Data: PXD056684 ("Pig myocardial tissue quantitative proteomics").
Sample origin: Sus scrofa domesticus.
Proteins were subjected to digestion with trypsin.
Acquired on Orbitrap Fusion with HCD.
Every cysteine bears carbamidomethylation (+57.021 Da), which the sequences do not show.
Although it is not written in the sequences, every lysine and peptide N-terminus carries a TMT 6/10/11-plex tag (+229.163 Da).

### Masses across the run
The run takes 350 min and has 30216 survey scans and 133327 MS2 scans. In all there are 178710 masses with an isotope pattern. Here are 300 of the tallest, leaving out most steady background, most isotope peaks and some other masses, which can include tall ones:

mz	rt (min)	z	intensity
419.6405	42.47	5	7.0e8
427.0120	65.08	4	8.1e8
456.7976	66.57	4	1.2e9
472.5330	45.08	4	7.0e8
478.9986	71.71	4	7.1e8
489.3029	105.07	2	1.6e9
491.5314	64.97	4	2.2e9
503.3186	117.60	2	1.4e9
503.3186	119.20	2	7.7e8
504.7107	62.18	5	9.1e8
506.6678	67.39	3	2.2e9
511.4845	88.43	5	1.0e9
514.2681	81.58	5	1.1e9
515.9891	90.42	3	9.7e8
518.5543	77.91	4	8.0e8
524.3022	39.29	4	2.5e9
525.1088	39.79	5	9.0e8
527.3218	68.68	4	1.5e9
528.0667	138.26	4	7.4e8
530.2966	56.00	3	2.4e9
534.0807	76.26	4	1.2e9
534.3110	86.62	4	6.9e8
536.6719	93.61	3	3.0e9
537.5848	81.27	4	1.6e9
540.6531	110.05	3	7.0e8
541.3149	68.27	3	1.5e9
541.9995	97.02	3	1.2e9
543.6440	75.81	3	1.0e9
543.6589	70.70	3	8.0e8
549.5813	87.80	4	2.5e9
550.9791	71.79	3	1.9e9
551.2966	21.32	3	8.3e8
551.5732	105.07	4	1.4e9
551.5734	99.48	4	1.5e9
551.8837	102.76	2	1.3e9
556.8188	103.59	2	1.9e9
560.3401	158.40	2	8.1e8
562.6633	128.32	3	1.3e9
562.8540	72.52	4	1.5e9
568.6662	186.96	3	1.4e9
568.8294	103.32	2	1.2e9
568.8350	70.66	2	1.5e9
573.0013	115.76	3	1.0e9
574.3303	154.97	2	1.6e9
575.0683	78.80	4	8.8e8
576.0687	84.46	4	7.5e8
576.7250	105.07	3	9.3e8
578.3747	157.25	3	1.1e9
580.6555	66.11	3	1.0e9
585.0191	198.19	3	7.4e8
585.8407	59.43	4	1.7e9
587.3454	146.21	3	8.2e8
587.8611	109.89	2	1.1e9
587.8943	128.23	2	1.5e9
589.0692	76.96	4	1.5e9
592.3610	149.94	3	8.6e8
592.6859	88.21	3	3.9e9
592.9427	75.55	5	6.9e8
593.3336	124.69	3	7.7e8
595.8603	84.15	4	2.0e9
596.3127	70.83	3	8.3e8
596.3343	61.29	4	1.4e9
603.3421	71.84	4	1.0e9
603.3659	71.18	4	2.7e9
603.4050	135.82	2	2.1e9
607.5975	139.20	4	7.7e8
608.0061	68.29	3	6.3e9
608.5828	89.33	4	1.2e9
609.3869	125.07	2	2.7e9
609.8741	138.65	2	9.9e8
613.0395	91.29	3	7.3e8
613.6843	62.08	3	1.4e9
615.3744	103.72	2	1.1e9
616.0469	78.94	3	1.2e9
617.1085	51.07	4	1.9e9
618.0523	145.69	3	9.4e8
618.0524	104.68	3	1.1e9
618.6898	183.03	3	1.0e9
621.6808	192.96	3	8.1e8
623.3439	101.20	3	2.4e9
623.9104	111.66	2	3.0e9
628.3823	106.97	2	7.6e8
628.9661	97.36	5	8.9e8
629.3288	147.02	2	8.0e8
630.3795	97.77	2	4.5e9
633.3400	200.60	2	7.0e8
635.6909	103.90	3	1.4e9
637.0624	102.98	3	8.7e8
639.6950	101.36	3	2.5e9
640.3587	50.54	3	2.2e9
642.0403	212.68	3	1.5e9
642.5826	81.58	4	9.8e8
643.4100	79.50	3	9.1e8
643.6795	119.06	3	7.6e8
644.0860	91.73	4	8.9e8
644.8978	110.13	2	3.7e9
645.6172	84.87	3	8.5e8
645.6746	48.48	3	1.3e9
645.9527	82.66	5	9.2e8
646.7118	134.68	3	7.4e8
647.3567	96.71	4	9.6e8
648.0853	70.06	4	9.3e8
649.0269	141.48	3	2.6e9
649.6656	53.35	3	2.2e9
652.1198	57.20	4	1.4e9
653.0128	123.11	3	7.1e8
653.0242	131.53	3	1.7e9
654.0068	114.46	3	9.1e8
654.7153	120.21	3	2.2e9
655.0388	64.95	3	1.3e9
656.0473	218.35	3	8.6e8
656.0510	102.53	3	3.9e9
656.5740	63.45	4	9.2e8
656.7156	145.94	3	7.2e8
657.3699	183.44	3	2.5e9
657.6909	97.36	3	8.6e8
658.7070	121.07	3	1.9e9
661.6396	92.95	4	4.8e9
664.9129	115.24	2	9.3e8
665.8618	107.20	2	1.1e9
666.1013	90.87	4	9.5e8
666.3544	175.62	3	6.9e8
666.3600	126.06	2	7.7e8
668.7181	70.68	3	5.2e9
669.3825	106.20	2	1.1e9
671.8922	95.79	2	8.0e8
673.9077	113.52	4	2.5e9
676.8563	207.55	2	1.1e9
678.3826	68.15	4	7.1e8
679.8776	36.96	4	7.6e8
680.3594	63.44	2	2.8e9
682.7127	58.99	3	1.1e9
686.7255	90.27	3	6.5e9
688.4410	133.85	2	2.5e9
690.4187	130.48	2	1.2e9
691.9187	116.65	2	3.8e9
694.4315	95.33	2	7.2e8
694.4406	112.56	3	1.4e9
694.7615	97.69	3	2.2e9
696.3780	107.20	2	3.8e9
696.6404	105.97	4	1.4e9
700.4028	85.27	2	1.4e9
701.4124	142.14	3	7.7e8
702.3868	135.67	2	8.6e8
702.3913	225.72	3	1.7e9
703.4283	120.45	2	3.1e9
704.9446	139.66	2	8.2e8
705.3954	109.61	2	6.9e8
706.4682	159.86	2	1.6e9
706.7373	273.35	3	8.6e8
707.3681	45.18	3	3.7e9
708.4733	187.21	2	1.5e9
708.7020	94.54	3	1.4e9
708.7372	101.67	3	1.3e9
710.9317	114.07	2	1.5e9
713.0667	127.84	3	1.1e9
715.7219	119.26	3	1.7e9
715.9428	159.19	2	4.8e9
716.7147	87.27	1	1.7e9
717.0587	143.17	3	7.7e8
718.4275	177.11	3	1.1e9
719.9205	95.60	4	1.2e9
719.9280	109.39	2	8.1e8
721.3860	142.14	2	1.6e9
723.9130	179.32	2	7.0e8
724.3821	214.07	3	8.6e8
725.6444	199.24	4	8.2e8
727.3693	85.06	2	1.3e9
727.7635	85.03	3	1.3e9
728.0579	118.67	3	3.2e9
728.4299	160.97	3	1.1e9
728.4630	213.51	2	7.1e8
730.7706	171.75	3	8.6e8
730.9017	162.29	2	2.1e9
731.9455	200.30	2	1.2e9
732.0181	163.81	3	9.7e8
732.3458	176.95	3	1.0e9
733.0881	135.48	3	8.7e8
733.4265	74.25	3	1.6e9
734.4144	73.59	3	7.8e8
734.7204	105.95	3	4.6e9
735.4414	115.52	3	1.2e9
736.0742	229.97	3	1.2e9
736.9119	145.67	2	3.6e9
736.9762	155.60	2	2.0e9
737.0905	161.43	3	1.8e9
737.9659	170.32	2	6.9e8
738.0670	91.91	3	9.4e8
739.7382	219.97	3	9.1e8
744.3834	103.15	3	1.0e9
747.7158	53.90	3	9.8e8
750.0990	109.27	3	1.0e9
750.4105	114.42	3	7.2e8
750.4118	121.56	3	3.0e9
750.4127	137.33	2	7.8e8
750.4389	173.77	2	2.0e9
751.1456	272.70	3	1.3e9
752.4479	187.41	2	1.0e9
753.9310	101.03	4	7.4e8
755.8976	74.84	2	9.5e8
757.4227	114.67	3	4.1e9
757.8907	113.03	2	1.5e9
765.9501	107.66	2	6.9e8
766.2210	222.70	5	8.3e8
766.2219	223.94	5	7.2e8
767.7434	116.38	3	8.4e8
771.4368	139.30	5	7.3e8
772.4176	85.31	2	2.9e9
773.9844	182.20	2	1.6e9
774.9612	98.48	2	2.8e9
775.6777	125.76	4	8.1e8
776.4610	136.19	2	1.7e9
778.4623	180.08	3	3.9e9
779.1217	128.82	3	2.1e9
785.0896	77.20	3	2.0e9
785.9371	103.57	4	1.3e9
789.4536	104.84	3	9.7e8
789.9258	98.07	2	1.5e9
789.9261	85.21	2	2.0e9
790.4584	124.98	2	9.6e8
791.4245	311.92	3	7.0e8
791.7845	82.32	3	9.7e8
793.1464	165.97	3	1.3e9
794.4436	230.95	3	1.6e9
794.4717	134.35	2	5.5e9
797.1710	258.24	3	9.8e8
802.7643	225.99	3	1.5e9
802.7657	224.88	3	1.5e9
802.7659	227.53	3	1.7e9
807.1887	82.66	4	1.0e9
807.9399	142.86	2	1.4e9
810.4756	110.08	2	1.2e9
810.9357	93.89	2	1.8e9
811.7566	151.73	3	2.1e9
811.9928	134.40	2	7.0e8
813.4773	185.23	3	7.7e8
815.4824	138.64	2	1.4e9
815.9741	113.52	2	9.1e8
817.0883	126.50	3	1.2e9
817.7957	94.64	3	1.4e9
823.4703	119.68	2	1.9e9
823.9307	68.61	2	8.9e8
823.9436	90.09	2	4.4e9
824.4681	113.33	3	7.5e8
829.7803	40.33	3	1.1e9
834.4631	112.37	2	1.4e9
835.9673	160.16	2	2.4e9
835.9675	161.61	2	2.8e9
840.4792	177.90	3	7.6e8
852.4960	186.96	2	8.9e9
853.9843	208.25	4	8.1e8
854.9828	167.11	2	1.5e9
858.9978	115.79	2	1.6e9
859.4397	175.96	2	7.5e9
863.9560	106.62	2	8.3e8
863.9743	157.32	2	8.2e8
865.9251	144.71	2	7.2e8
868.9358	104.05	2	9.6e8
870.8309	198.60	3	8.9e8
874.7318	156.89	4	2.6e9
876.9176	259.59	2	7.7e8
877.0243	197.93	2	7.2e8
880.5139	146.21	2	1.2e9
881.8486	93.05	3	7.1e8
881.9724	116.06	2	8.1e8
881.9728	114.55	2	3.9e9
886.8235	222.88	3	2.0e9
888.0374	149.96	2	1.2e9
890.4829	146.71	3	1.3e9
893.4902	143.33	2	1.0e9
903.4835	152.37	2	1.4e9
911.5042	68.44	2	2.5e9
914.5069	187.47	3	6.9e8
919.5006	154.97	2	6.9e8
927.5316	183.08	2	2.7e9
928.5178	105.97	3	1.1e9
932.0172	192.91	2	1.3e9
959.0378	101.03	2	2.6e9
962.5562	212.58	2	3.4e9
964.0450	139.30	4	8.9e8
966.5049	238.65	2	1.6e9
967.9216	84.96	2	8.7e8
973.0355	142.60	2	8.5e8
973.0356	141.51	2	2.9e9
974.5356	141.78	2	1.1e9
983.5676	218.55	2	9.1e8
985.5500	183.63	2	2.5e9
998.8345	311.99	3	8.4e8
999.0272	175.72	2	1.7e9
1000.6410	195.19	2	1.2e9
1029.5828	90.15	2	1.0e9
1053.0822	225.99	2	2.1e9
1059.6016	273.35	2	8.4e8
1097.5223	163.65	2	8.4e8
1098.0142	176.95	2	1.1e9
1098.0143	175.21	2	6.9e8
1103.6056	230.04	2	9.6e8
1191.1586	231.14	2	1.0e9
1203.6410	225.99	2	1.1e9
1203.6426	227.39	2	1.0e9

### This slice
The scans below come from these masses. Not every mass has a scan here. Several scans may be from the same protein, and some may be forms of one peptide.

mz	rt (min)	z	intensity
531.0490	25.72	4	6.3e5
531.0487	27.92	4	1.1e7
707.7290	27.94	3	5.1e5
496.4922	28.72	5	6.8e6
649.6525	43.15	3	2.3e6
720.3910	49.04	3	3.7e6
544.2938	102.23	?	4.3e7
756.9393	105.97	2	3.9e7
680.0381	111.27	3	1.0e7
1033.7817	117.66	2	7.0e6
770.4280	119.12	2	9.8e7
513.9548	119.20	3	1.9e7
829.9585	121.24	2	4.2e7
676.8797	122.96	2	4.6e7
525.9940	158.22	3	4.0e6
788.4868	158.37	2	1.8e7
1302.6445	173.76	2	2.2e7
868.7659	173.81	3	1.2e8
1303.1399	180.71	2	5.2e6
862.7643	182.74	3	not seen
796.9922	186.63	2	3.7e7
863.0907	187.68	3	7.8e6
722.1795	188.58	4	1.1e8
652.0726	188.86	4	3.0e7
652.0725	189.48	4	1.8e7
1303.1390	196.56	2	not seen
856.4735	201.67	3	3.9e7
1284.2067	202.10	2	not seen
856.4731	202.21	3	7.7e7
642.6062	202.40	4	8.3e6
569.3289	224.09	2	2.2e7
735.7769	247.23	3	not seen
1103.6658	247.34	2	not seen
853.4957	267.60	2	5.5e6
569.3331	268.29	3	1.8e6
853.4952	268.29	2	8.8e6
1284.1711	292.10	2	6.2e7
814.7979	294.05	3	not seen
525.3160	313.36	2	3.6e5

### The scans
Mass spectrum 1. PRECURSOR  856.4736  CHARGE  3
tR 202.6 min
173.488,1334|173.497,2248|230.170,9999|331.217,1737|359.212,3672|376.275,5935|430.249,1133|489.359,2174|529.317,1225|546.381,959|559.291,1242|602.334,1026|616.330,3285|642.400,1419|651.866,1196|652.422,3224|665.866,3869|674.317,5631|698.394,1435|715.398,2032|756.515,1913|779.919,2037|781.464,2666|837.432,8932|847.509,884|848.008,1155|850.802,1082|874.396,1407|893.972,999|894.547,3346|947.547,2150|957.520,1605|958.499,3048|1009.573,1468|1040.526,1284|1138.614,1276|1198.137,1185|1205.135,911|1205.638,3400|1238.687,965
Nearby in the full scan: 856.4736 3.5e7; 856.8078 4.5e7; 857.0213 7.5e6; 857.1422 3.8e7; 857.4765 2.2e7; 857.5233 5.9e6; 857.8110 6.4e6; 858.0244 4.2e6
Fragment annotation: cleaved tag 230.170 | a1+ 331.217 | b1+ 359.212 | y1+ 376.275 | b2+ 430.249 | y2+ 489.359 | b3+ 559.291 | b7++ 616.330 | y3+ 652.422 | b8++ 665.866 | b4+ 674.317 | b9++ 715.398 | b10++ 779.919 | y4+ 781.464 | b11++ 837.432 | y10++ 847.509 | y10++ iso1 848.008 | prec-NH3+++ 850.802 | b6+ 874.396 | b12++ 893.972 | y5+ 894.547 | y12++ 947.547 | b13++ 958.499 | y6+ 1009.573 | y7+ 1138.614
Plausible peptides:
1) EAEDAEKVVEDIEYLK: high, 99%

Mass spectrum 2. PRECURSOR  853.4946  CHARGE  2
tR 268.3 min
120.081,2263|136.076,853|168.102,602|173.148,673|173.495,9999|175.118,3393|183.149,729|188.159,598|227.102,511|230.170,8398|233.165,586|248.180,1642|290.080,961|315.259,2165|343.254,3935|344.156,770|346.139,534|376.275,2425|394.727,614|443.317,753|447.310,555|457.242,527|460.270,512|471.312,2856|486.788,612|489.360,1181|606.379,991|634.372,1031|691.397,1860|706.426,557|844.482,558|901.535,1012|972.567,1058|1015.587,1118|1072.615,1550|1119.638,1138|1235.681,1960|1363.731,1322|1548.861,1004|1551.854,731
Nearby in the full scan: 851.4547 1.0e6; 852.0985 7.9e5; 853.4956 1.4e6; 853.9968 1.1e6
Fragment annotation: imm. F 120.081 | imm. Y 136.076 | y1+ 175.118 | cleaved tag 230.170 | a1+ 315.259 | b1+ 343.254 | y3-NH3+ 344.156 | a2+ 443.317 | y4-NH3+ 457.242 | b2+ 471.312 | a3+ 606.379 | b3+ 634.372 | b4+ 691.397 | prec-H2O++ 844.482 | b6+ 901.535 | b7+ 972.567 | y9+ 1015.587 | y10+ 1072.615 | b8+ 1119.638 | y11+ 1235.681 | y12+ 1363.731
Plausible peptides:
1) LQYGPLAFILGER: high, 99%

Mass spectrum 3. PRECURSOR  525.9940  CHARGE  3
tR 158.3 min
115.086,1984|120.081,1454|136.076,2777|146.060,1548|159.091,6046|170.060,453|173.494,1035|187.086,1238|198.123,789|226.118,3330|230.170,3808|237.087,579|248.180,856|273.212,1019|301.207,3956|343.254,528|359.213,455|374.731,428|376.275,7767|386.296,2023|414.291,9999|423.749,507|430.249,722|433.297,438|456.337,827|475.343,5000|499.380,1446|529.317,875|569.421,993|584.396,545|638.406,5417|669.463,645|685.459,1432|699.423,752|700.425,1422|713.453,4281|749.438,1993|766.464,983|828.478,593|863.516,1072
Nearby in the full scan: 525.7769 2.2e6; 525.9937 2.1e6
Fragment annotation: imm. Y 136.076 | imm. W 159.091 | internal PQ-CO 198.123 | internal PQ 226.118 | cleaved tag 230.170 | a1+ 273.212 | b1+ 301.207 | y1+ 376.275 | a2+ 386.296 | b2+ 414.291 | y5-NH3++ 423.749 | y2+ 475.343 | a3+ 499.380 | y3+ 638.406 | a4+ 685.459 | b4+ 713.453 | y4-NH3+ 749.438 | y4+ 766.464 | y5+ 863.516
Plausible peptides:
1) AIIWPQYVK: high, 99%

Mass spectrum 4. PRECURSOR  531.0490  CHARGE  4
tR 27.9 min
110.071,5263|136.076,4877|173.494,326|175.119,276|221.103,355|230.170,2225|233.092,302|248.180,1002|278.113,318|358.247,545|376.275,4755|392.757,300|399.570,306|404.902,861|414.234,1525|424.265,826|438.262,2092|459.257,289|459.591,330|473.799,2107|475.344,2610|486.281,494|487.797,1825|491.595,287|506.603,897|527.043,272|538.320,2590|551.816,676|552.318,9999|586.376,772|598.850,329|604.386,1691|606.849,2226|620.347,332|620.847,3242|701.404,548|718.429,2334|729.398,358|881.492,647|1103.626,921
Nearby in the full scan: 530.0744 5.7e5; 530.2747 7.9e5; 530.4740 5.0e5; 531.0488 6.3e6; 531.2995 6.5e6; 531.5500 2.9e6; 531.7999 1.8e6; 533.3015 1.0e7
Fragment annotation: imm. H 110.071 | imm. Y 136.076 | cleaved tag 230.170 | internal YN 278.113 | b2++ 358.247 | y1+ 376.275 | b6+++ 414.234 | b3++ 438.262 | y2+ 475.344 | b4++ 487.797 | b8+++ 506.603 | b5++ 552.318 | y3-H2O+ 586.376 | y3+ 604.386 | b6++ 620.847 | y4-NH3+ 701.404 | y4+ 718.429 | y5+ 881.492 | b5+ 1103.626
Plausible peptides:
1) KQCVEHYNEVK: high, 99%

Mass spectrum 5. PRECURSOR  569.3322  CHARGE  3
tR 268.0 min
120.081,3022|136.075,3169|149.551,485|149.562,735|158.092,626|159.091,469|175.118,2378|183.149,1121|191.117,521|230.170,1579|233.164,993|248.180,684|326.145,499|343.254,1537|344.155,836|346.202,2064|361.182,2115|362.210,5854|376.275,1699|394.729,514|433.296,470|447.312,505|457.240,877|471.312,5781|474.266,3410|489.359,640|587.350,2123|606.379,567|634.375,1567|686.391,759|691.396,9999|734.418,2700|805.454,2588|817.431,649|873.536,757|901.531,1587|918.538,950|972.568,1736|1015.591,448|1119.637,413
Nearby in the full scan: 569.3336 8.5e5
Same neutral mass as scan 2, in a different charge state and at about the same time. The peaks in common include scan 2's b2+, b3+, b4+, b6+, b7+, b8+, y1+ and y9+.
Fragment annotation: imm. F 120.081 | imm. Y 136.075 | y1-NH3+ 158.092 | y1+ 175.118 | cleaved tag 230.170 | b1+ 343.254 | y3-NH3+ 344.155 | y3+ 361.182 | y4-NH3+ 457.240 | b2+ 471.312 | y4+ 474.266 | y5+ 587.350 | a3+ 606.379 | b3+ 634.375 | b4+ 691.396 | y6+ 734.418 | y7+ 805.454 | a6+ 873.536 | b6+ 901.531 | y8+ 918.538 | b7+ 972.568 | y9+ 1015.591 | b8+ 1119.637
Plausible peptides:
1) LQYGPLAFILGER: high, 99%

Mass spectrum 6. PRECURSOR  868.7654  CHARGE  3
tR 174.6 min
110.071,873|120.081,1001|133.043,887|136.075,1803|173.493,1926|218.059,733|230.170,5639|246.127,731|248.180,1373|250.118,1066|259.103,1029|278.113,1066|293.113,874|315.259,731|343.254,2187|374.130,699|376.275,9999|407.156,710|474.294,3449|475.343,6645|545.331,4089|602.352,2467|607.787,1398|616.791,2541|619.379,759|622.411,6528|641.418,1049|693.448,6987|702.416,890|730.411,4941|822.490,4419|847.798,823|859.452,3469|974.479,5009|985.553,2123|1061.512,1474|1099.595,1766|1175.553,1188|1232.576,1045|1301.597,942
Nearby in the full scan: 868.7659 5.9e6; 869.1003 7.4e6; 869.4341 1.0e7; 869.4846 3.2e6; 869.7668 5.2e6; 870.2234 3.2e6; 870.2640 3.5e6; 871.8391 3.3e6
Fragment annotation: imm. F 120.081 | imm. C(cam) 133.043 | imm. Y 136.075 | internal GC 218.059 | cleaved tag 230.170 | internal NY-CO 250.118 | internal SNG 259.103 | internal NY 278.113 | internal YE 293.113 | a1+ 315.259 | b1+ 343.254 | internal DSNG 374.130 | y1+ 376.275 | internal NYE 407.156 | b2+ 474.294 | y2+ 475.343 | b3+ 545.331 | b4+ 602.352 | y3+ 622.411 | y4+ 693.448 | a5+ 702.416 | b5+ 730.411 | y5+ 822.490 | b6+ 859.452 | b7+ 974.479 | y6+ 985.553 | b8+ 1061.512 | y7+ 1099.595 | b9+ 1175.553 | b10+ 1232.576
Plausible peptides:
1) LMAGQEDSNGCINYEAFVK: high, 99%

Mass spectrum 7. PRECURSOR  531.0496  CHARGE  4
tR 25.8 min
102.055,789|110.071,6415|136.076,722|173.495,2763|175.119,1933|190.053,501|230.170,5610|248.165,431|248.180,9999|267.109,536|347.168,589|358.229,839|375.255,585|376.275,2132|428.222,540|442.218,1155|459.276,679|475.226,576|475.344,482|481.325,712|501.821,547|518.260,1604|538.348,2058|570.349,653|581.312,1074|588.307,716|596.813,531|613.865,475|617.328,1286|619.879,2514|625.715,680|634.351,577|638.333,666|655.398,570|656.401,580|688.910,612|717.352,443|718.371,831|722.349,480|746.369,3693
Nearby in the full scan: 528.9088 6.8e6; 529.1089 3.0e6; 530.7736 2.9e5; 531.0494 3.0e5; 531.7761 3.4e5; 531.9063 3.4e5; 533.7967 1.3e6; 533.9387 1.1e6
Fragment annotation: imm. E 102.055 | imm. H 110.071 | imm. Y 136.076 | cleaved tag 230.170 | internal EH 267.109 | b1+ 358.229 | y1+ 376.275 | b5++ 442.218 | y7+++ 459.276 | y4++ 481.325 | b2+ 518.260 | y5++ 538.348 | b3+ 617.328 | y6++ 619.879 | a4+ 718.371 | b4+ 746.369
Plausible peptides:
1) QCVEHYNEVKK: high, 98%
Apparently also in the isolation window: QHRPGQQMTLEIQGDR, charge 4, m/z 531.53; its peaks: y1+ 175.119 | y3+ 347.168 | y4+ 475.226 | y5+ 588.307 | y6+ 717.352

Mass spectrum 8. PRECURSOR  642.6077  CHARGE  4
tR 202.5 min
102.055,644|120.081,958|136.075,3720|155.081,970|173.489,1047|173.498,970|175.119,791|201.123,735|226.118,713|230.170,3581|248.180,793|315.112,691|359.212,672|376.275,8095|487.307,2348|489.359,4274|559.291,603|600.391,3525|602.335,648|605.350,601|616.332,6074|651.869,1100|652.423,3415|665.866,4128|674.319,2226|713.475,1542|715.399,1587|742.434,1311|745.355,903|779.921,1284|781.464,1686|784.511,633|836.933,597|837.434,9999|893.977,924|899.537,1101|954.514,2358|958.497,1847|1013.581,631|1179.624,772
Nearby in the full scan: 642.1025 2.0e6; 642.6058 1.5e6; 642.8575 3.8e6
Same neutral mass as scan 1, at another charge and at about the same time. The peaks in common include that scan's b10++, b11++, b12++, b13++, y1+, y2+, y3+ and y4+.
Fragment annotation: imm. E 102.055 | imm. Y 136.075 | cleaved tag 230.170 | b1+ 359.212 | y1+ 376.275 | y2+ 489.359 | b3+ 559.291 | b7++ 616.332 | y3+ 652.423 | b8++ 665.866 | b4+ 674.319 | b9++ 715.399 | b5+ 745.355 | b10++ 779.921 | y4+ 781.464 | b11++ 837.434 | b12++ 893.977 | b13++ 958.497
Plausible peptides:
1) EAEDAEKVVEDIEYLK: high, 99%
Apparently also in the isolation window: GTVLLADNVICPGAPDFLAHVR, charge 4, m/z 641.85; its peaks: y1+ 175.119 | b3+ 487.307 | b4+ 600.391 | b5+ 713.475 | y6+ 742.434 | b6+ 784.511 | b7+ 899.537 | y8+ 954.514 | b8+ 1013.581 | y11+ 1179.624

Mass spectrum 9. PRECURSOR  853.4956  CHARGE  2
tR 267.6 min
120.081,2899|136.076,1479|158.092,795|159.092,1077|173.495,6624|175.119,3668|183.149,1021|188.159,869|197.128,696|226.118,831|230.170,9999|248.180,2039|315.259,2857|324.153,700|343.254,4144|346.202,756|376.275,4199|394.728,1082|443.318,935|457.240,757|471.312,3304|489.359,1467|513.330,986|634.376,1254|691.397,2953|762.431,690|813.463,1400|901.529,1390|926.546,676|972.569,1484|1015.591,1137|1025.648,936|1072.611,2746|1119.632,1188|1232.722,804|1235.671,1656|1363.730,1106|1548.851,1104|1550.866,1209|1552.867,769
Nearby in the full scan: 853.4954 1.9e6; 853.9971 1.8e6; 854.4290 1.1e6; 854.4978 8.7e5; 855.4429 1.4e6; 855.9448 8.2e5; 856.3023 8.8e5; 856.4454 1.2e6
The same neutral mass as scan 5, at another charge and at about the same time. Shared peaks include that scan's b2+, b3+, b4+, b6+, b7+, b8+, y1+ and y9+.
Fragment annotation: imm. F 120.081 | imm. Y 136.076 | y1-NH3+ 158.092 | y1+ 175.119 | cleaved tag 230.170 | a1+ 315.259 | b1+ 343.254 | a2+ 443.318 | y4-NH3+ 457.240 | b2+ 471.312 | b3+ 634.376 | b4+ 691.397 | b6+ 901.529 | b7+ 972.569 | y9+ 1015.591 | y10+ 1072.611 | b8+ 1119.632 | b9+ 1232.722 | y11+ 1235.671 | y12+ 1363.730
Plausible peptides:
1) LQYGPLAFILGER: high, 99%

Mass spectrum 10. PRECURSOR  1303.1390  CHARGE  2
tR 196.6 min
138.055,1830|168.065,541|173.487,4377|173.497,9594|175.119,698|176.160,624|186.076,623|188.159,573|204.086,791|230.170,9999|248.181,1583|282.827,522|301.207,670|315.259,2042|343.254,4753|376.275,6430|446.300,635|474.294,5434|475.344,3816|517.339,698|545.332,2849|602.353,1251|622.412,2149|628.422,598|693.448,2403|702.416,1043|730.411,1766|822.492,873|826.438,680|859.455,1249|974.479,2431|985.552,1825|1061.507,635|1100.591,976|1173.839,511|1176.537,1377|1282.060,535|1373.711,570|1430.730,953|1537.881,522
Relative to scan 6, the neutral mass is about 0.99 Da heavier. The peaks in common include scan 6's b7+, b8+, y1+, y2+, y3+, y4+, y5+ and y6+. Moved by the same mass: that scan's y7+ to 1100.591.
Fragment annotation: cleaved tag 230.170 | a1+ 315.259 | b1+ 343.254 | y1+ 376.275 | a2+ 446.300 | b2+ 474.294 | y2+ 475.344 | a3+ 517.339 | b3+ 545.332 | b4+ 602.353 | y3+ 622.412 | y4+ 693.448 | a5+ 702.416 | b5+ 730.411 | y5+ 822.492 | b6+ 859.455 | b7+ 974.479 | y6+ 985.552 | b8+ 1061.507 | y7+ 1100.591 | y10+ 1430.730
Plausible peptides:
1) LMAGQEDSNGCIN[Deamidated]YEAFVK: low, 50%
2) LMAGQEDSN[Deamidated]GCINYEAFVK: low, 45%
The site of the modification is ambiguous.

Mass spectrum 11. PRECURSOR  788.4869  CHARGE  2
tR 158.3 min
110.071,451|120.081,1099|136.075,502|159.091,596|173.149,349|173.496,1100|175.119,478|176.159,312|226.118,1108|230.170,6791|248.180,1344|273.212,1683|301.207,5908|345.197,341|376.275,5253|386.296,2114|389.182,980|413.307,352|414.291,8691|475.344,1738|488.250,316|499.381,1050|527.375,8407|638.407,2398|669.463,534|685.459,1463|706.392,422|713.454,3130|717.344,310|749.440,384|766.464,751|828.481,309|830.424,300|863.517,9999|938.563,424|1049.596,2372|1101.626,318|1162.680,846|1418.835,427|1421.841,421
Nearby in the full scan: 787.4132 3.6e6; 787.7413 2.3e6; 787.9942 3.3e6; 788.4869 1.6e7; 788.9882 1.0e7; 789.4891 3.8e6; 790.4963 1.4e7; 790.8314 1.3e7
Same neutral mass as scan 3, at another charge and at about the same time. Shared peaks include that scan's b1+, b2+, b4+, y1+, y2+, y3+, y4+ and y5+.
Fragment annotation: imm. Y 136.075 | imm. W 159.091 | internal PQ 226.118 | cleaved tag 230.170 | a1+ 273.212 | b1+ 301.207 | y1+ 376.275 | a2+ 386.296 | internal PQY 389.182 | b2+ 414.291 | y2+ 475.344 | internal PQYV 488.250 | a3+ 499.381 | b3+ 527.375 | y3+ 638.407 | a4+ 685.459 | b4+ 713.454 | y4-NH3+ 749.440 | y4+ 766.464 | y5+ 863.517 | b6+ 938.563 | y6+ 1049.596 | b7+ 1101.626 | y7+ 1162.680
Plausible peptides:
1) AIIWPQYVK: high, 99%

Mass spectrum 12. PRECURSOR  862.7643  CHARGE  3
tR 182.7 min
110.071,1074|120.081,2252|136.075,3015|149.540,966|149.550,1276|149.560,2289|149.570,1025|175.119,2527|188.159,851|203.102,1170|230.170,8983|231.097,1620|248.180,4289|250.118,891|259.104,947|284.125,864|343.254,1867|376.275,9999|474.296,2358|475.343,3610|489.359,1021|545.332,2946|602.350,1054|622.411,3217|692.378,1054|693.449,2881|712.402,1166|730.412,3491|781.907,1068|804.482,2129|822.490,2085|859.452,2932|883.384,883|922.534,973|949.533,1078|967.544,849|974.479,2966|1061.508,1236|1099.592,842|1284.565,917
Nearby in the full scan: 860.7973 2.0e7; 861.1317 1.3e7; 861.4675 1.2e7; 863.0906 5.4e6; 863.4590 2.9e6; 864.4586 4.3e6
Fragment annotation: none made
Plausible peptides: no confident match

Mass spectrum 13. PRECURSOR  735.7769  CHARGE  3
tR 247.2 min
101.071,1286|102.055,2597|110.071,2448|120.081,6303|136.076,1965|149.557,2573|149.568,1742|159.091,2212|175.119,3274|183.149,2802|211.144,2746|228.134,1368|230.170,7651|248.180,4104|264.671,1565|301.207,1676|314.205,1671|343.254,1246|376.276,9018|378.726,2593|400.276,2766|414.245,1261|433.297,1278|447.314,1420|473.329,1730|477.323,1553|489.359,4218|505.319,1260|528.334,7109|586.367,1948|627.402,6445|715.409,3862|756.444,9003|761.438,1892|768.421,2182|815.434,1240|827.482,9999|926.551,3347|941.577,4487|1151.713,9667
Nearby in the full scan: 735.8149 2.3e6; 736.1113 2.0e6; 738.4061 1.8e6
Fragment annotation: imm. Q 101.071 | imm. E 102.055 | y1+ 175.119 | internal PL-CO 183.149 | internal PL 211.144 | internal VQ 228.134 | cleaved tag 230.170 | b1+ 301.207 | b2+ 400.276 | b3+ 528.334 | y5+ 586.367 | b4+ 627.402 | y6+ 715.409 | b5+ 756.444 | b6+ 827.482 | b7+ 926.551 | y8+ 941.577 | y10+ 1151.713
Plausible peptides:
1) AVQVEAVQPLLLENLALR: high, 99%

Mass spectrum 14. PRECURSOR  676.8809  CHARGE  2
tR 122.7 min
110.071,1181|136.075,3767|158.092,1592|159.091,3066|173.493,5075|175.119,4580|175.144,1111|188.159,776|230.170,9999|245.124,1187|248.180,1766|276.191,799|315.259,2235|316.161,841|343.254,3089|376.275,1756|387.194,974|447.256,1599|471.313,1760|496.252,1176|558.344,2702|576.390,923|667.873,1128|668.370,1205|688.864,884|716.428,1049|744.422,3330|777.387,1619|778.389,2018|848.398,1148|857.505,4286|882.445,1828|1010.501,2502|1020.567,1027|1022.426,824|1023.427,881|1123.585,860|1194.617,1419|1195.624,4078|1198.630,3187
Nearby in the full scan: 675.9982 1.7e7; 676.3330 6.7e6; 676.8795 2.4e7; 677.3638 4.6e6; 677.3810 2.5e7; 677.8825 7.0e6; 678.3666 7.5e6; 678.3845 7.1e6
Fragment annotation: imm. Y 136.075 | y1-NH3+ 158.092 | imm. W 159.091 | y1+ 175.119 | cleaved tag 230.170 | y2-NH3+ 245.124 | a1+ 315.259 | y3-NH3+ 316.161 | b1+ 343.254 | b2+ 471.313 | y4+ 496.252 | b3+ 558.344 | prec-H2O++ 667.873 | prec-NH3++ 668.370 | a4+ 716.428 | b4+ 744.422 | y6-NH3+ 778.389 | b5+ 857.505 | y7+ 882.445 | y8+ 1010.501 | b6+ 1020.567
Plausible peptides:
1) LQSWLYASR: high, 99%

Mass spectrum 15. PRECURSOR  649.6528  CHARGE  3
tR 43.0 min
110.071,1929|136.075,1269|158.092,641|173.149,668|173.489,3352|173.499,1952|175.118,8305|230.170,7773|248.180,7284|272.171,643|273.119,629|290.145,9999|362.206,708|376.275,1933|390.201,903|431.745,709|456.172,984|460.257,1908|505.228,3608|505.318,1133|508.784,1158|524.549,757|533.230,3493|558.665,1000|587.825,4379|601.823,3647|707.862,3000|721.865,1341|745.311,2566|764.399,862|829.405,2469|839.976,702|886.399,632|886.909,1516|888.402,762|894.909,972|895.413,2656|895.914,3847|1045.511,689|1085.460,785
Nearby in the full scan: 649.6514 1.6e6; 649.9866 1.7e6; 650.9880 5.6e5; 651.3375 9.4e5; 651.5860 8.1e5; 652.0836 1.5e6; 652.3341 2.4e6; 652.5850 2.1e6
Fragment annotation: y1-NH3+ 158.092 | y1+ 175.118 | cleaved tag 230.170 | y2-NH3+ 273.119 | y2+ 290.145 | a1+ 362.206 | b1+ 390.201 | b3++ 431.745 | internal PDQD 456.172 | b4++ 460.257 | b2+ 505.228 | b5++ 508.784 | y4+ 533.230 | b6++ 601.823 | b8++ 707.862 | y10++ 721.865 | y6+ 745.311 | b10++ 829.405 | y9+ 1085.460
Plausible peptides:
1) CDKGPWPDQDDR: high, 99%

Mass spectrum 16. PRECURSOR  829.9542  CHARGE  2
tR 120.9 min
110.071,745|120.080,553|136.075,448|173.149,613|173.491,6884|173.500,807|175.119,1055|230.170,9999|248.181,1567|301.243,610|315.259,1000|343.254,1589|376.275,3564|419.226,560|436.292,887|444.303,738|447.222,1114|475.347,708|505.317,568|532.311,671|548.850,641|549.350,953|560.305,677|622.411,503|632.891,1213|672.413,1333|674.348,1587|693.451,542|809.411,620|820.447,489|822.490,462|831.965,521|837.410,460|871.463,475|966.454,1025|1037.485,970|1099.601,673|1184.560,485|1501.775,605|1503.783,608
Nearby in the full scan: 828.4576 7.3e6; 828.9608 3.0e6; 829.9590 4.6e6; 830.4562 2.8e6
Against scan 6, this peptide measures about 945.38 Da lighter. Shared peaks include scan 6's y1+, y2+, y3+, y4+, y5+ and y7+.
Fragment annotation: imm. F 120.080 | imm. Y 136.075 | cleaved tag 230.170 | y1+ 376.275 | a2+ 419.226 | b2+ 447.222 | y2+ 475.347 | a3+ 532.311 | b3+ 560.305 | y3+ 622.411 | b4+ 674.348 | y4+ 693.451 | a5+ 809.411 | y5+ 822.490 | b5+ 837.410 | b6+ 966.454 | b7+ 1037.485 | y7+ 1099.601 | b8+ 1184.560
Plausible peptides:
1) GCINYEAFVK: high, 99%

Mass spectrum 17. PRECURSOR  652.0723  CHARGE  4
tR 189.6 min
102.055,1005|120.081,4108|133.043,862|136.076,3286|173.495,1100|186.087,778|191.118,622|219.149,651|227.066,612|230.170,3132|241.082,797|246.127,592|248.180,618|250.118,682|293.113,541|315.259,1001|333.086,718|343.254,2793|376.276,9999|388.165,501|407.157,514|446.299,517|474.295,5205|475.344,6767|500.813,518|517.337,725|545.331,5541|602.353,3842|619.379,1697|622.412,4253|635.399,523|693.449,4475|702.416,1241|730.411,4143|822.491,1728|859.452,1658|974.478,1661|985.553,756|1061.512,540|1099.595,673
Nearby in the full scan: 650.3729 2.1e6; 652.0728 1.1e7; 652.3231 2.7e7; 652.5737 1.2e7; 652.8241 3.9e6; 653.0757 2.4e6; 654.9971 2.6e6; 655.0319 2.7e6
Against scan 6, this peptide measures about 0.99 Da heavier. Shared peaks include that scan's b8+, y1+, y2+, y3+, y4+, y5+, y6+ and y7+.
Fragment annotation: imm. E 102.055 | imm. F 120.081 | imm. C(cam) 133.043 | imm. Y 136.076 | internal GQ 186.087 | cleaved tag 230.170 | internal YE 293.113 | a1+ 315.259 | internal N[Deamidated]GC 333.086 | b1+ 343.254 | y1+ 376.276 | internal CIN 388.165 | internal NYE 407.157 | a2+ 446.299 | b2+ 474.295 | y2+ 475.344 | a3+ 517.337 | b3+ 545.331 | b4+ 602.353 | y3+ 622.412 | y4+ 693.449 | a5+ 702.416 | b5+ 730.411 | y5+ 822.491 | b6+ 859.452 | b7+ 974.478 | y6+ 985.553 | b8+ 1061.512 | y7+ 1099.595
Plausible peptides:
1) LMAGQEDSN[Deamidated]GCINYEAFVK: fairly high, 90%

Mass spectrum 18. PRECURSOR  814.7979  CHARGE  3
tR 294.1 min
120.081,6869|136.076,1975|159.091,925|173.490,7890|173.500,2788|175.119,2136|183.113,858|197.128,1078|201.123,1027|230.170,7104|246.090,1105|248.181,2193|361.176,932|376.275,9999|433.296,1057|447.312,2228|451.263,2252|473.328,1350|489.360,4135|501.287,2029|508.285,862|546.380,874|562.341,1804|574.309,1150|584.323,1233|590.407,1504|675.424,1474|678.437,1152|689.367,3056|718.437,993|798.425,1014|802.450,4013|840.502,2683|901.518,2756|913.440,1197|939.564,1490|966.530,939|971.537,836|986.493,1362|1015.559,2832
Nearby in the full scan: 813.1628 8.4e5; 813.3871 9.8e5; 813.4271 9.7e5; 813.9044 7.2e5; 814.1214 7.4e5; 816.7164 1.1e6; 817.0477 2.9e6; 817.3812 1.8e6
Fragment annotation: none made
Plausible peptides: none found
Seems to contain ions of: VASSDLVNMGISVVSYTLK, charge 3, m/z 814.46; its peaks: y1+ 376.275 | y2+ 489.360 | y3+ 590.407 | b5+ 689.367 | b6+ 802.450 | y5+ 840.502 | b7+ 901.518 | b8+ 1015.559

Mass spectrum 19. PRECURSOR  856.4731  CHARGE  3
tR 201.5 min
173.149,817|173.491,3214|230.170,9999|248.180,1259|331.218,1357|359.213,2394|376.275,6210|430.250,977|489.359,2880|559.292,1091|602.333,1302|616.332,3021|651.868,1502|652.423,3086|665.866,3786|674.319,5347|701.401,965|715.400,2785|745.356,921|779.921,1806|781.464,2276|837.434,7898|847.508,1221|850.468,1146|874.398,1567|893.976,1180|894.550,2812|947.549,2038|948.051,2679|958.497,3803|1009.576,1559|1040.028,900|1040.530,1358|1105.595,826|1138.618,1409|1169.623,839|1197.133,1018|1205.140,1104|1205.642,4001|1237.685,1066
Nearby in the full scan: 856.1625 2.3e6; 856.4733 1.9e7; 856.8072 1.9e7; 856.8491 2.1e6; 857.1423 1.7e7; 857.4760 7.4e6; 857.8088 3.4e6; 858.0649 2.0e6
The same precursor as scan 1. Recurring here: scan 1's y2+, y3+, y4+, y5+, y6+, y7+, y10++ and y12++.
Fragment annotation: cleaved tag 230.170 | a1+ 331.218 | b1+ 359.213 | y1+ 376.275 | b2+ 430.250 | y2+ 489.359 | b3+ 559.292 | b7++ 616.332 | y3+ 652.423 | b8++ 665.866 | b4+ 674.319 | b9++ 715.400 | b5+ 745.356 | b10++ 779.921 | y4+ 781.464 | b11++ 837.434 | y10++ 847.508 | prec-H2O+++ 850.468 | b6+ 874.398 | b12++ 893.976 | y5+ 894.550 | y12++ 947.549 | y12++ iso1 948.051 | b13++ 958.497 | y6+ 1009.576 | b14++ 1040.028 | b14++ iso1 1040.530 | y7+ 1138.618 | y8+ 1237.685
Plausible peptides:
1) EAEDAEKVVEDIEYLK: high, 99%

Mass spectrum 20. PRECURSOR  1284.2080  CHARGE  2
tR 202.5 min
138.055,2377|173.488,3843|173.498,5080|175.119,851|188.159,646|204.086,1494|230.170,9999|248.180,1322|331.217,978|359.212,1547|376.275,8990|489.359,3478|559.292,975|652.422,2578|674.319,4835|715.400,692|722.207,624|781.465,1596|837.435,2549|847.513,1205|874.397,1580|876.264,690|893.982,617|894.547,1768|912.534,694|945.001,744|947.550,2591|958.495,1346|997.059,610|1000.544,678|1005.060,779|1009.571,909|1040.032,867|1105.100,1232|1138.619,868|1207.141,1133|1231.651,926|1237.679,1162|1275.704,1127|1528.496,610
Same neutral mass as scan 8, at another charge and at about the same time. The peaks in common include scan 8's b9++, b11++, b12++, b13++, y1+, y2+, y3+ and y4+.
Fragment annotation: cleaved tag 230.170 | a1+ 331.217 | b1+ 359.212 | y1+ 376.275 | y2+ 489.359 | b3+ 559.292 | y3+ 652.422 | b4+ 674.319 | b9++ 715.400 | y4+ 781.465 | b11++ 837.435 | y10++ 847.513 | b6+ 874.397 | b12++ 893.982 | y5+ 894.547 | y12++ 947.550 | b13++ 958.495 | y13++ 1005.060 | y6+ 1009.571 | b14++ 1040.032 | y15++ 1105.100 | y7+ 1138.619 | b7+ 1231.651 | y8+ 1237.679 | prec-NH3++ 1275.704
Plausible peptides:
1) EAEDAEKVVEDIEYLK: high, 99%

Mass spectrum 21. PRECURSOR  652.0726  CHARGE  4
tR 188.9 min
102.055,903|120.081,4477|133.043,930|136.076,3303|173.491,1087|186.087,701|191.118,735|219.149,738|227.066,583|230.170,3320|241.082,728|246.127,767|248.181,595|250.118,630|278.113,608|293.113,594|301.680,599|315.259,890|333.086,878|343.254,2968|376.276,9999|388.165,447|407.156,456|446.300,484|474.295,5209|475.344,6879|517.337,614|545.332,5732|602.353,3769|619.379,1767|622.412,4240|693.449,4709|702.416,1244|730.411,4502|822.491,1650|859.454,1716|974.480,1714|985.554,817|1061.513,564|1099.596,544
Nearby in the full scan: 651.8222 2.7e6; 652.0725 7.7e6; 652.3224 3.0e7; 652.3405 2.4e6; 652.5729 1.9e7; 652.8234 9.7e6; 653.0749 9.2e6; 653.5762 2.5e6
Same precursor as scan 17. Recurring here: that scan's b8+, y1+, y2+, y3+, y4+, y5+, y6+ and y7+.
Fragment annotation: imm. E 102.055 | imm. F 120.081 | imm. C(cam) 133.043 | imm. Y 136.076 | internal GQ 186.087 | cleaved tag 230.170 | internal NY-CO 250.118 | internal NY 278.113 | internal YE 293.113 | a1+ 315.259 | internal N[Deamidated]GC 333.086 | b1+ 343.254 | y1+ 376.276 | internal CIN 388.165 | internal NYE 407.156 | a2+ 446.300 | b2+ 474.295 | y2+ 475.344 | a3+ 517.337 | b3+ 545.332 | b4+ 602.353 | y3+ 622.412 | y4+ 693.449 | a5+ 702.416 | b5+ 730.411 | y5+ 822.491 | b6+ 859.454 | b7+ 974.480 | y6+ 985.554 | b8+ 1061.513 | y7+ 1099.596
Plausible peptides:
1) LMAGQEDSN[Deamidated]GCINYEAFVK: fairly high, 90%

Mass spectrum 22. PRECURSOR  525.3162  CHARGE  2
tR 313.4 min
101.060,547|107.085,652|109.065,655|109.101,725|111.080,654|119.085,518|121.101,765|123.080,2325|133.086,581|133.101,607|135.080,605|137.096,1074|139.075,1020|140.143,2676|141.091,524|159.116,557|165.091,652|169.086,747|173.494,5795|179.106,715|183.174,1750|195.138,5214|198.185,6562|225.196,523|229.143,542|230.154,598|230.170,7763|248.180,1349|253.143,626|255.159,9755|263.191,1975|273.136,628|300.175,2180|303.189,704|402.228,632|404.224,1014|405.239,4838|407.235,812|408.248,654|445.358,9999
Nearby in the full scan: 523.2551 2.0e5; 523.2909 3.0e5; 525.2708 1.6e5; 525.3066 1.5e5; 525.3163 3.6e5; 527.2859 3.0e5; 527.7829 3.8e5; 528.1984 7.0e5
Fragment annotation: none made
Plausible peptides: unassigned

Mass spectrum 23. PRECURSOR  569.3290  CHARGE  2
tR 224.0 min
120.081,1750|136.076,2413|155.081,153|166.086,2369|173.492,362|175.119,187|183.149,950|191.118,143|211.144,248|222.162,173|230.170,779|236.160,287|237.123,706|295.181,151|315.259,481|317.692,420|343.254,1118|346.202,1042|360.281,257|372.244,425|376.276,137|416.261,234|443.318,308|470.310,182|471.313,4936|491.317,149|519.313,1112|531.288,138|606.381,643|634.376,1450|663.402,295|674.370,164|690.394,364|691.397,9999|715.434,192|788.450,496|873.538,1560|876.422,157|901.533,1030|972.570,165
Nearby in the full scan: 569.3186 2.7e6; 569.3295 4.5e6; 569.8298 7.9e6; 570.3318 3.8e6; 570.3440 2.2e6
Compared with scan 2, the neutral mass is about 568.33 Da lighter. Shared peaks include that scan's b1+, b2+, b3+, b4+, b6+ and b7+.
Fragment annotation: imm. F 120.081 | imm. Y 136.076 | internal GP 155.081 | y1+ 166.086 | internal PL-CO 183.149 | internal PL 211.144 | cleaved tag 230.170 | y2+ 237.123 | a1+ 315.259 | b1+ 343.254 | a2+ 443.318 | b2+ 471.313 | a3+ 606.381 | b3+ 634.376 | a4+ 663.402 | b4-NH3+ 674.370 | b4+ 691.397 | b5+ 788.450 | a6+ 873.538 | b6+ 901.533 | b7+ 972.570
Plausible peptides:
1) LQYGPLAF: high, 99%

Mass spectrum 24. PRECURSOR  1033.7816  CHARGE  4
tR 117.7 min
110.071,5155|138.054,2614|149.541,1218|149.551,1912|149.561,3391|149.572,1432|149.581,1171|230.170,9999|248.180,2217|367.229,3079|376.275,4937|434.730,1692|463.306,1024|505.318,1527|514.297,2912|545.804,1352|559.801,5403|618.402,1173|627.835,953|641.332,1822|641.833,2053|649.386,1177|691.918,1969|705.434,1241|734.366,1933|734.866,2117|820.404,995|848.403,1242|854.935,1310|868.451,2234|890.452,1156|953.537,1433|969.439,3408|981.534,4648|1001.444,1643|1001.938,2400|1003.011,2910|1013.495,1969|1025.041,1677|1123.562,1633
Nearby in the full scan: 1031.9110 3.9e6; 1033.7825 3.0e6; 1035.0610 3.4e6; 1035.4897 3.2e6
Fragment annotation: imm. H 110.071 | cleaved tag 230.170 | b1+ 367.229 | y1+ 376.275 | b6++ 434.730 | y2+ 505.318 | b2+ 514.297 | b8++ 559.801 | y3+ 618.402 | b9++ 641.332 | b9++ iso1 641.833 | y4+ 705.434 | b11++ 734.366 | b11++ iso1 734.866 | b6+ 868.451 | a7+ 953.537 | b7+ 981.534 | y8+ 1123.562
Plausible peptides:
1) HFPEAGIHYADSTTGDGKPLDVQLSGNCSLEK isolated at M+1: fairly high, 90%

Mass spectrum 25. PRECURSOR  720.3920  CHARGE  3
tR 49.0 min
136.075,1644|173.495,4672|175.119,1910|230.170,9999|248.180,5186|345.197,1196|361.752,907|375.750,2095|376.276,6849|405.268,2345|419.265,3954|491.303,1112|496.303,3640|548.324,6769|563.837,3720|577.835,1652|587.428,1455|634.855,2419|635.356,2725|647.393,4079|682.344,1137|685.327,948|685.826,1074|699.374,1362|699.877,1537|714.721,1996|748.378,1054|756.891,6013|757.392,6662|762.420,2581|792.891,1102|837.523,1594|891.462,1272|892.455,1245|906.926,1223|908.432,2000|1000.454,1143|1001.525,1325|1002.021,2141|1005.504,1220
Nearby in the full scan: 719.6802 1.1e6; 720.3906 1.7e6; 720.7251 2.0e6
Fragment annotation: imm. Y 136.075 | cleaved tag 230.170 | b2++ 375.750 | y1+ 376.276 | b3++ 419.265 | y2+ 491.303 | b5++ 496.303 | y3+ 548.324 | b6++ 577.835 | b1+ 587.428 | b7++ 634.855 | b7++ iso1 635.356 | y4+ 647.393 | b8++ 699.374 | b8++ iso1 699.877 | prec-NH3+++ 714.721 | b9-NH3++ 748.378 | b9++ 756.891 | b9++ iso1 757.392 | y5+ 762.420 | b3+ 837.523 | y6+ 891.462 | b12++ 892.455 | y7+ 1005.504
Plausible peptides:
1) KYSPGYNEDVGDK: high, 99%

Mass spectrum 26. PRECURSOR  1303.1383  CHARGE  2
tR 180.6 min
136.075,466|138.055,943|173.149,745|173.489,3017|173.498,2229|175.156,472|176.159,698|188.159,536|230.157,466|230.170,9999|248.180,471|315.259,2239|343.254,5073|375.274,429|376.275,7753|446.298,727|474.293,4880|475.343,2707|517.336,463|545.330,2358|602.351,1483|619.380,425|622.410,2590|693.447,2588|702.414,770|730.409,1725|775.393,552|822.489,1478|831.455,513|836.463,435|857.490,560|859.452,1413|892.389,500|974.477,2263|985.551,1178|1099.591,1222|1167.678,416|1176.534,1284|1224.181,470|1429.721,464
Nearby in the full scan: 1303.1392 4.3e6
Same neutral mass as scan 21, at another charge, but 8 min earlier. Recurring here: scan 21's b7+, y1+, y2+, y3+, y4+, y5+, y6+ and y7+.
Fragment annotation: imm. Y 136.075 | cleaved tag 230.170 | a1+ 315.259 | b1+ 343.254 | y1+ 376.275 | a2+ 446.298 | b2+ 474.293 | y2+ 475.343 | a3+ 517.336 | b3+ 545.330 | b4+ 602.351 | y3+ 622.410 | y4+ 693.447 | a5+ 702.414 | b5+ 730.409 | y5+ 822.489 | a6+ 831.455 | b6+ 859.452 | b7+ 974.477 | y6+ 985.551 | y7+ 1099.591 | b9+ 1176.534 | y10+ 1429.721
Plausible peptides:
1) LMAGQEDSN[Deamidated]GCINYEAFVK: high, 98%

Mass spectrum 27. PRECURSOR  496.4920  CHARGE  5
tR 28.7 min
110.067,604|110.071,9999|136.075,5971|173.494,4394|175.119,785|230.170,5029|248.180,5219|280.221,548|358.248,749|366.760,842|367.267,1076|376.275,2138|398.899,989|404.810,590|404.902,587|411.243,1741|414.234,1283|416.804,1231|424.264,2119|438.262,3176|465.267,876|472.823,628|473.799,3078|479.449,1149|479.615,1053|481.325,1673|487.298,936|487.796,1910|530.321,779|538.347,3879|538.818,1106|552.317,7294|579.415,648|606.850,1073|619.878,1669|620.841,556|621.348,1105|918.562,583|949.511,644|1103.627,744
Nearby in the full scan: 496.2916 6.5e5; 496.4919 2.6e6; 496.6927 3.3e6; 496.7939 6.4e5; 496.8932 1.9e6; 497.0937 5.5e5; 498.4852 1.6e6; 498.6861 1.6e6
Relative to scan 7, the neutral mass is about 357.25 Da heavier. Shared peaks include scan 7's y1+, y4++, y5++ and y6++. Moved by the same mass, divided by the ion's charge: scan 7's b4+ to 1103.627 (b5+ here), b5++ to 620.841 (b6++ here).
Fragment annotation: imm. H 110.071 | imm. Y 136.075 | cleaved tag 230.170 | b2++ 358.248 | y2++ 367.267 | y1+ 376.275 | b6+++ 414.234 | y3++ 416.804 | b3++ 438.262 | y4++ 481.325 | b4++ 487.796 | y5++ 538.347 | b5++ 552.317 | y6++ 619.878 | b6++ 620.841 | b5+ 1103.627
Plausible peptides:
1) KQCVEHYNEVKK: high, 99%

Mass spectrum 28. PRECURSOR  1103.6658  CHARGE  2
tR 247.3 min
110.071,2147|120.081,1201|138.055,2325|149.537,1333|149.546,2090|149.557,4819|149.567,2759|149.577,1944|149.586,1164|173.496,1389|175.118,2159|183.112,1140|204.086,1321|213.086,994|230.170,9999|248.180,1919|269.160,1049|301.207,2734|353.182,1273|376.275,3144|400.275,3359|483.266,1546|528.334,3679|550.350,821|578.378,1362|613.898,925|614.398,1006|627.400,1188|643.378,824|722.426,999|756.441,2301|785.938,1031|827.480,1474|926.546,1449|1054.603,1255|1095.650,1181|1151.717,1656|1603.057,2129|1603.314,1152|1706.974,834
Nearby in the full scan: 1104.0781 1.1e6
Fragment annotation: y1+ 175.118 | cleaved tag 230.170 | b1+ 301.207 | b2+ 400.275 | b3+ 528.334 | b4+ 627.400 | b5+ 756.441 | b6+ 827.480 | b7+ 926.546 | b8+ 1054.603 | y10+ 1151.717
Plausible peptides:
1) AVQVEAVQPLLLENLALR isolated at M+1: high, 99%

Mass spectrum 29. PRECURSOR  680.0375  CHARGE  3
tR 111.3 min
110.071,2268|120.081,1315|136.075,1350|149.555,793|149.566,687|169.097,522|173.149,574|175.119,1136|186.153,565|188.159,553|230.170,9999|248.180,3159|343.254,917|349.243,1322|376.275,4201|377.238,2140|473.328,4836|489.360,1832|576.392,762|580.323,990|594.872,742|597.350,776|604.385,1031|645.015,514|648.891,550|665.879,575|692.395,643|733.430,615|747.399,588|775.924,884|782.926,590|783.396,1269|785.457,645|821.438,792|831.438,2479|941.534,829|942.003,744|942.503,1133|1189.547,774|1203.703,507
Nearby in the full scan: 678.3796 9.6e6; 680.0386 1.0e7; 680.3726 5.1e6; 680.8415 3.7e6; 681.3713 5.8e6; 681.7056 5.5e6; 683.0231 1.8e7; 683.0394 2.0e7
Fragment annotation: imm. F 120.081 | cleaved tag 230.170 | a1+ 349.243 | y1+ 376.275 | b1+ 377.238 | y2+ 473.328 | b4+ 692.395 | y11++ 747.399 | b12++ 783.396 | b5+ 821.438 | y13++ 831.438
Plausible peptides:
1) FPAFELGSSERDPK: high, 99%

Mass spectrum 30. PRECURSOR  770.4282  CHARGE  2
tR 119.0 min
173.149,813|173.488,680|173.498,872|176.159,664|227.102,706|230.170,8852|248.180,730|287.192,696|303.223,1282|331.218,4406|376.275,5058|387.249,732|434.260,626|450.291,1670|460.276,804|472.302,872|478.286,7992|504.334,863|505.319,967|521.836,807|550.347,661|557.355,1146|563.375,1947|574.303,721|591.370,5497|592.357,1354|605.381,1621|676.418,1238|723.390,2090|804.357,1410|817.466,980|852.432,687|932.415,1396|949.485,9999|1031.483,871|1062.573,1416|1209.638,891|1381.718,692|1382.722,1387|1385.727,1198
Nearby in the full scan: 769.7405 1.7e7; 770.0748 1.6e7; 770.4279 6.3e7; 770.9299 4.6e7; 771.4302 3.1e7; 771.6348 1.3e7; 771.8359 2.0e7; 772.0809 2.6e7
Fragment annotation: internal PE 227.102 | cleaved tag 230.170 | a1+ 303.223 | b1+ 331.218 | y1+ 376.275 | a2+ 450.291 | b2-H2O+ 460.276 | b2+ 478.286 | y2+ 505.319 | a3+ 563.375 | b3+ 591.370 | y4+ 723.390 | b5+ 817.466 | y5+ 852.432 | y6+ 949.485 | y7+ 1062.573 | y8+ 1209.638
Plausible peptides:
1) TFLPEMSEK: high, 99%

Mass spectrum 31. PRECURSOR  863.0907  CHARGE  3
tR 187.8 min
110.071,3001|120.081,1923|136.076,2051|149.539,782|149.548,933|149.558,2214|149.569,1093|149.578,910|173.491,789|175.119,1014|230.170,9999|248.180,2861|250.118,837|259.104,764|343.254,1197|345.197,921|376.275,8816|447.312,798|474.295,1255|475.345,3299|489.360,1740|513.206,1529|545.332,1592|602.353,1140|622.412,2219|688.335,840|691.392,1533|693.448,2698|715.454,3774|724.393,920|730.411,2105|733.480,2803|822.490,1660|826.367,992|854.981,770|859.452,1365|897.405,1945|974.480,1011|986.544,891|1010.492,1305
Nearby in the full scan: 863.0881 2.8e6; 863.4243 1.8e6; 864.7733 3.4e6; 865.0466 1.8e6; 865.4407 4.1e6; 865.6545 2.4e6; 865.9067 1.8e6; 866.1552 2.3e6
Fragment annotation: imm. F 120.081 | imm. Y 136.076 | cleaved tag 230.170 | b1+ 343.254 | y1+ 376.275 | b2+ 474.295 | y2+ 475.345 | b3+ 545.332 | b4+ 602.353 | y3+ 622.412 | y4+ 693.448 | b5+ 730.411 | y5+ 822.490 | b6+ 859.452 | b7+ 974.480
Plausible peptides:
1) LMAGQEDSN[Ammonia-loss]GCINYEAFVK: very low, 35%
2) LMAGQEDSNGCIN[Ammonia-loss]YEAFVK: very low, 35%
3) anything else: very low, 30%
The site of the modification is ambiguous.

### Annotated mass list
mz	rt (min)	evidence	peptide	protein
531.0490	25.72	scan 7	QCVEHYNEVKK	NADH dehydrogenase [ubiquinone] 1 alpha subcomplex subunit 10, mitochondrial (A0A480VND1)
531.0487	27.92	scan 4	KQCVEHYNEVK	NADH dehydrogenase [ubiquinone] 1 alpha subcomplex subunit 10, mitochondrial (A0A480VND1)
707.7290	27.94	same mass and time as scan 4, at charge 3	KQCVEHYNEVK	NADH dehydrogenase [ubiquinone] 1 alpha subcomplex subunit 10, mitochondrial (A0A480VND1)
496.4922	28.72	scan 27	KQCVEHYNEVKK	NADH dehydrogenase [ubiquinone] 1 alpha subcomplex subunit 10, mitochondrial (A0A480VND1)
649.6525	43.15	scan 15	CDKGPWPDQDDR	NADH dehydrogenase [ubiquinone] 1 alpha subcomplex subunit 10, mitochondrial (A0A480VND1)
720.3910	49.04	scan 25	KYSPGYNEDVGDK	NADH dehydrogenase [ubiquinone] 1 alpha subcomplex subunit 10, mitochondrial (A0A480VND1)
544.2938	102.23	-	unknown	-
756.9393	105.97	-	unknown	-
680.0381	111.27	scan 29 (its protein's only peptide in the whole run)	FPAFELGSSERDPK	LanC-like protein 2 (A0A480PU73) (rests on one peptide)
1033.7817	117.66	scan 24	HFPEAGIHYADSTTGDGKPLDVQLSGNCSLEK isolated at M+1	NADH dehydrogenase [ubiquinone] 1 alpha subcomplex subunit 10, mitochondrial (A0A480VND1)
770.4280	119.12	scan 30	TFLPEMSEK	NADH dehydrogenase [ubiquinone] 1 alpha subcomplex subunit 10, mitochondrial (A0A480VND1)
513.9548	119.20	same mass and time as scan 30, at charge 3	TFLPEMSEK	NADH dehydrogenase [ubiquinone] 1 alpha subcomplex subunit 10, mitochondrial (A0A480VND1)
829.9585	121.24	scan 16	GCINYEAFVK	MYL3
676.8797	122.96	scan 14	LQSWLYASR	NADH dehydrogenase [ubiquinone] 1 alpha subcomplex subunit 10, mitochondrial (A0A480VND1)
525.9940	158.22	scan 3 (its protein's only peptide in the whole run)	AIIWPQYVK	GHITM (rests on one peptide)
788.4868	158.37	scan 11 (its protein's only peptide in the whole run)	AIIWPQYVK	GHITM (rests on one peptide)
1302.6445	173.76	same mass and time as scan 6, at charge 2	LMAGQEDSNGCINYEAFVK	MYL3
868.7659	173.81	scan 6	LMAGQEDSNGCINYEAFVK	MYL3
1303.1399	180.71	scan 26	LMAGQEDSN[Deamidated]GCINYEAFVK	MYL3
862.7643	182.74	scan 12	unknown	-
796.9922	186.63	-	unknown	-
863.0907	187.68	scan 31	LMAGQEDSN[Ammonia-loss]GCINYEAFVK (only a guess)	MYL3, if the peptide is right
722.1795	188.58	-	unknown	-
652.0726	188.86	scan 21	LMAGQEDSN[Deamidated]GCINYEAFVK	MYL3
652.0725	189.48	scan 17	LMAGQEDSN[Deamidated]GCINYEAFVK	MYL3
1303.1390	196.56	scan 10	LMAGQEDSNGCIN[Deamidated]YEAFVK (site uncertain)	MYL3
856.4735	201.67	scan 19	EAEDAEKVVEDIEYLK	NADH dehydrogenase [ubiquinone] 1 alpha subcomplex subunit 10, mitochondrial (A0A480VND1)
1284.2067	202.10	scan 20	EAEDAEKVVEDIEYLK	NADH dehydrogenase [ubiquinone] 1 alpha subcomplex subunit 10, mitochondrial (A0A480VND1)
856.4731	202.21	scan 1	EAEDAEKVVEDIEYLK	NADH dehydrogenase [ubiquinone] 1 alpha subcomplex subunit 10, mitochondrial (A0A480VND1)
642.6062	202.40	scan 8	EAEDAEKVVEDIEYLK	NADH dehydrogenase [ubiquinone] 1 alpha subcomplex subunit 10, mitochondrial (A0A480VND1)
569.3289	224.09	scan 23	LQYGPLAF	NADH dehydrogenase [ubiquinone] 1 alpha subcomplex subunit 10, mitochondrial (A0A480VND1)
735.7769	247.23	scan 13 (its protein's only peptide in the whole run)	AVQVEAVQPLLLENLALR	RANGRF (rests on one peptide)
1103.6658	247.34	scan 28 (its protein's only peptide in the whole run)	AVQVEAVQPLLLENLALR isolated at M+1	RANGRF (rests on one peptide)
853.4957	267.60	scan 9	LQYGPLAFILGER	NADH dehydrogenase [ubiquinone] 1 alpha subcomplex subunit 10, mitochondrial (A0A480VND1)
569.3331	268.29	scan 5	LQYGPLAFILGER	NADH dehydrogenase [ubiquinone] 1 alpha subcomplex subunit 10, mitochondrial (A0A480VND1)
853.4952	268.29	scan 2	LQYGPLAFILGER	NADH dehydrogenase [ubiquinone] 1 alpha subcomplex subunit 10, mitochondrial (A0A480VND1)
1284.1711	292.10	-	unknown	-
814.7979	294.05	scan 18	unknown	-
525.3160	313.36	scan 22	unknown	-

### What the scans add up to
- Scans 1, 2, 4, 5, 7, 8, 9, 14, 15, 19, 20, 23, 24, 25, 27 and 30: 11 peptides of NADH dehydrogenase [ubiquinone] 1 alpha subcomplex subunit 10, mitochondrial (A0A480VND1). These scans cover residues 38-50, 87-118, 133-141, 183-194, 246-254, 264-291 and 340-352 of its 357 residues.
- Scans 6, 10, 16, 17, 21 and 26: 2 peptides of Myosin light chain 3 (MYL3, A0A8D1E7N7). These scans cover residues 215-233 of its 238 residues. Scan 31 may belong here too.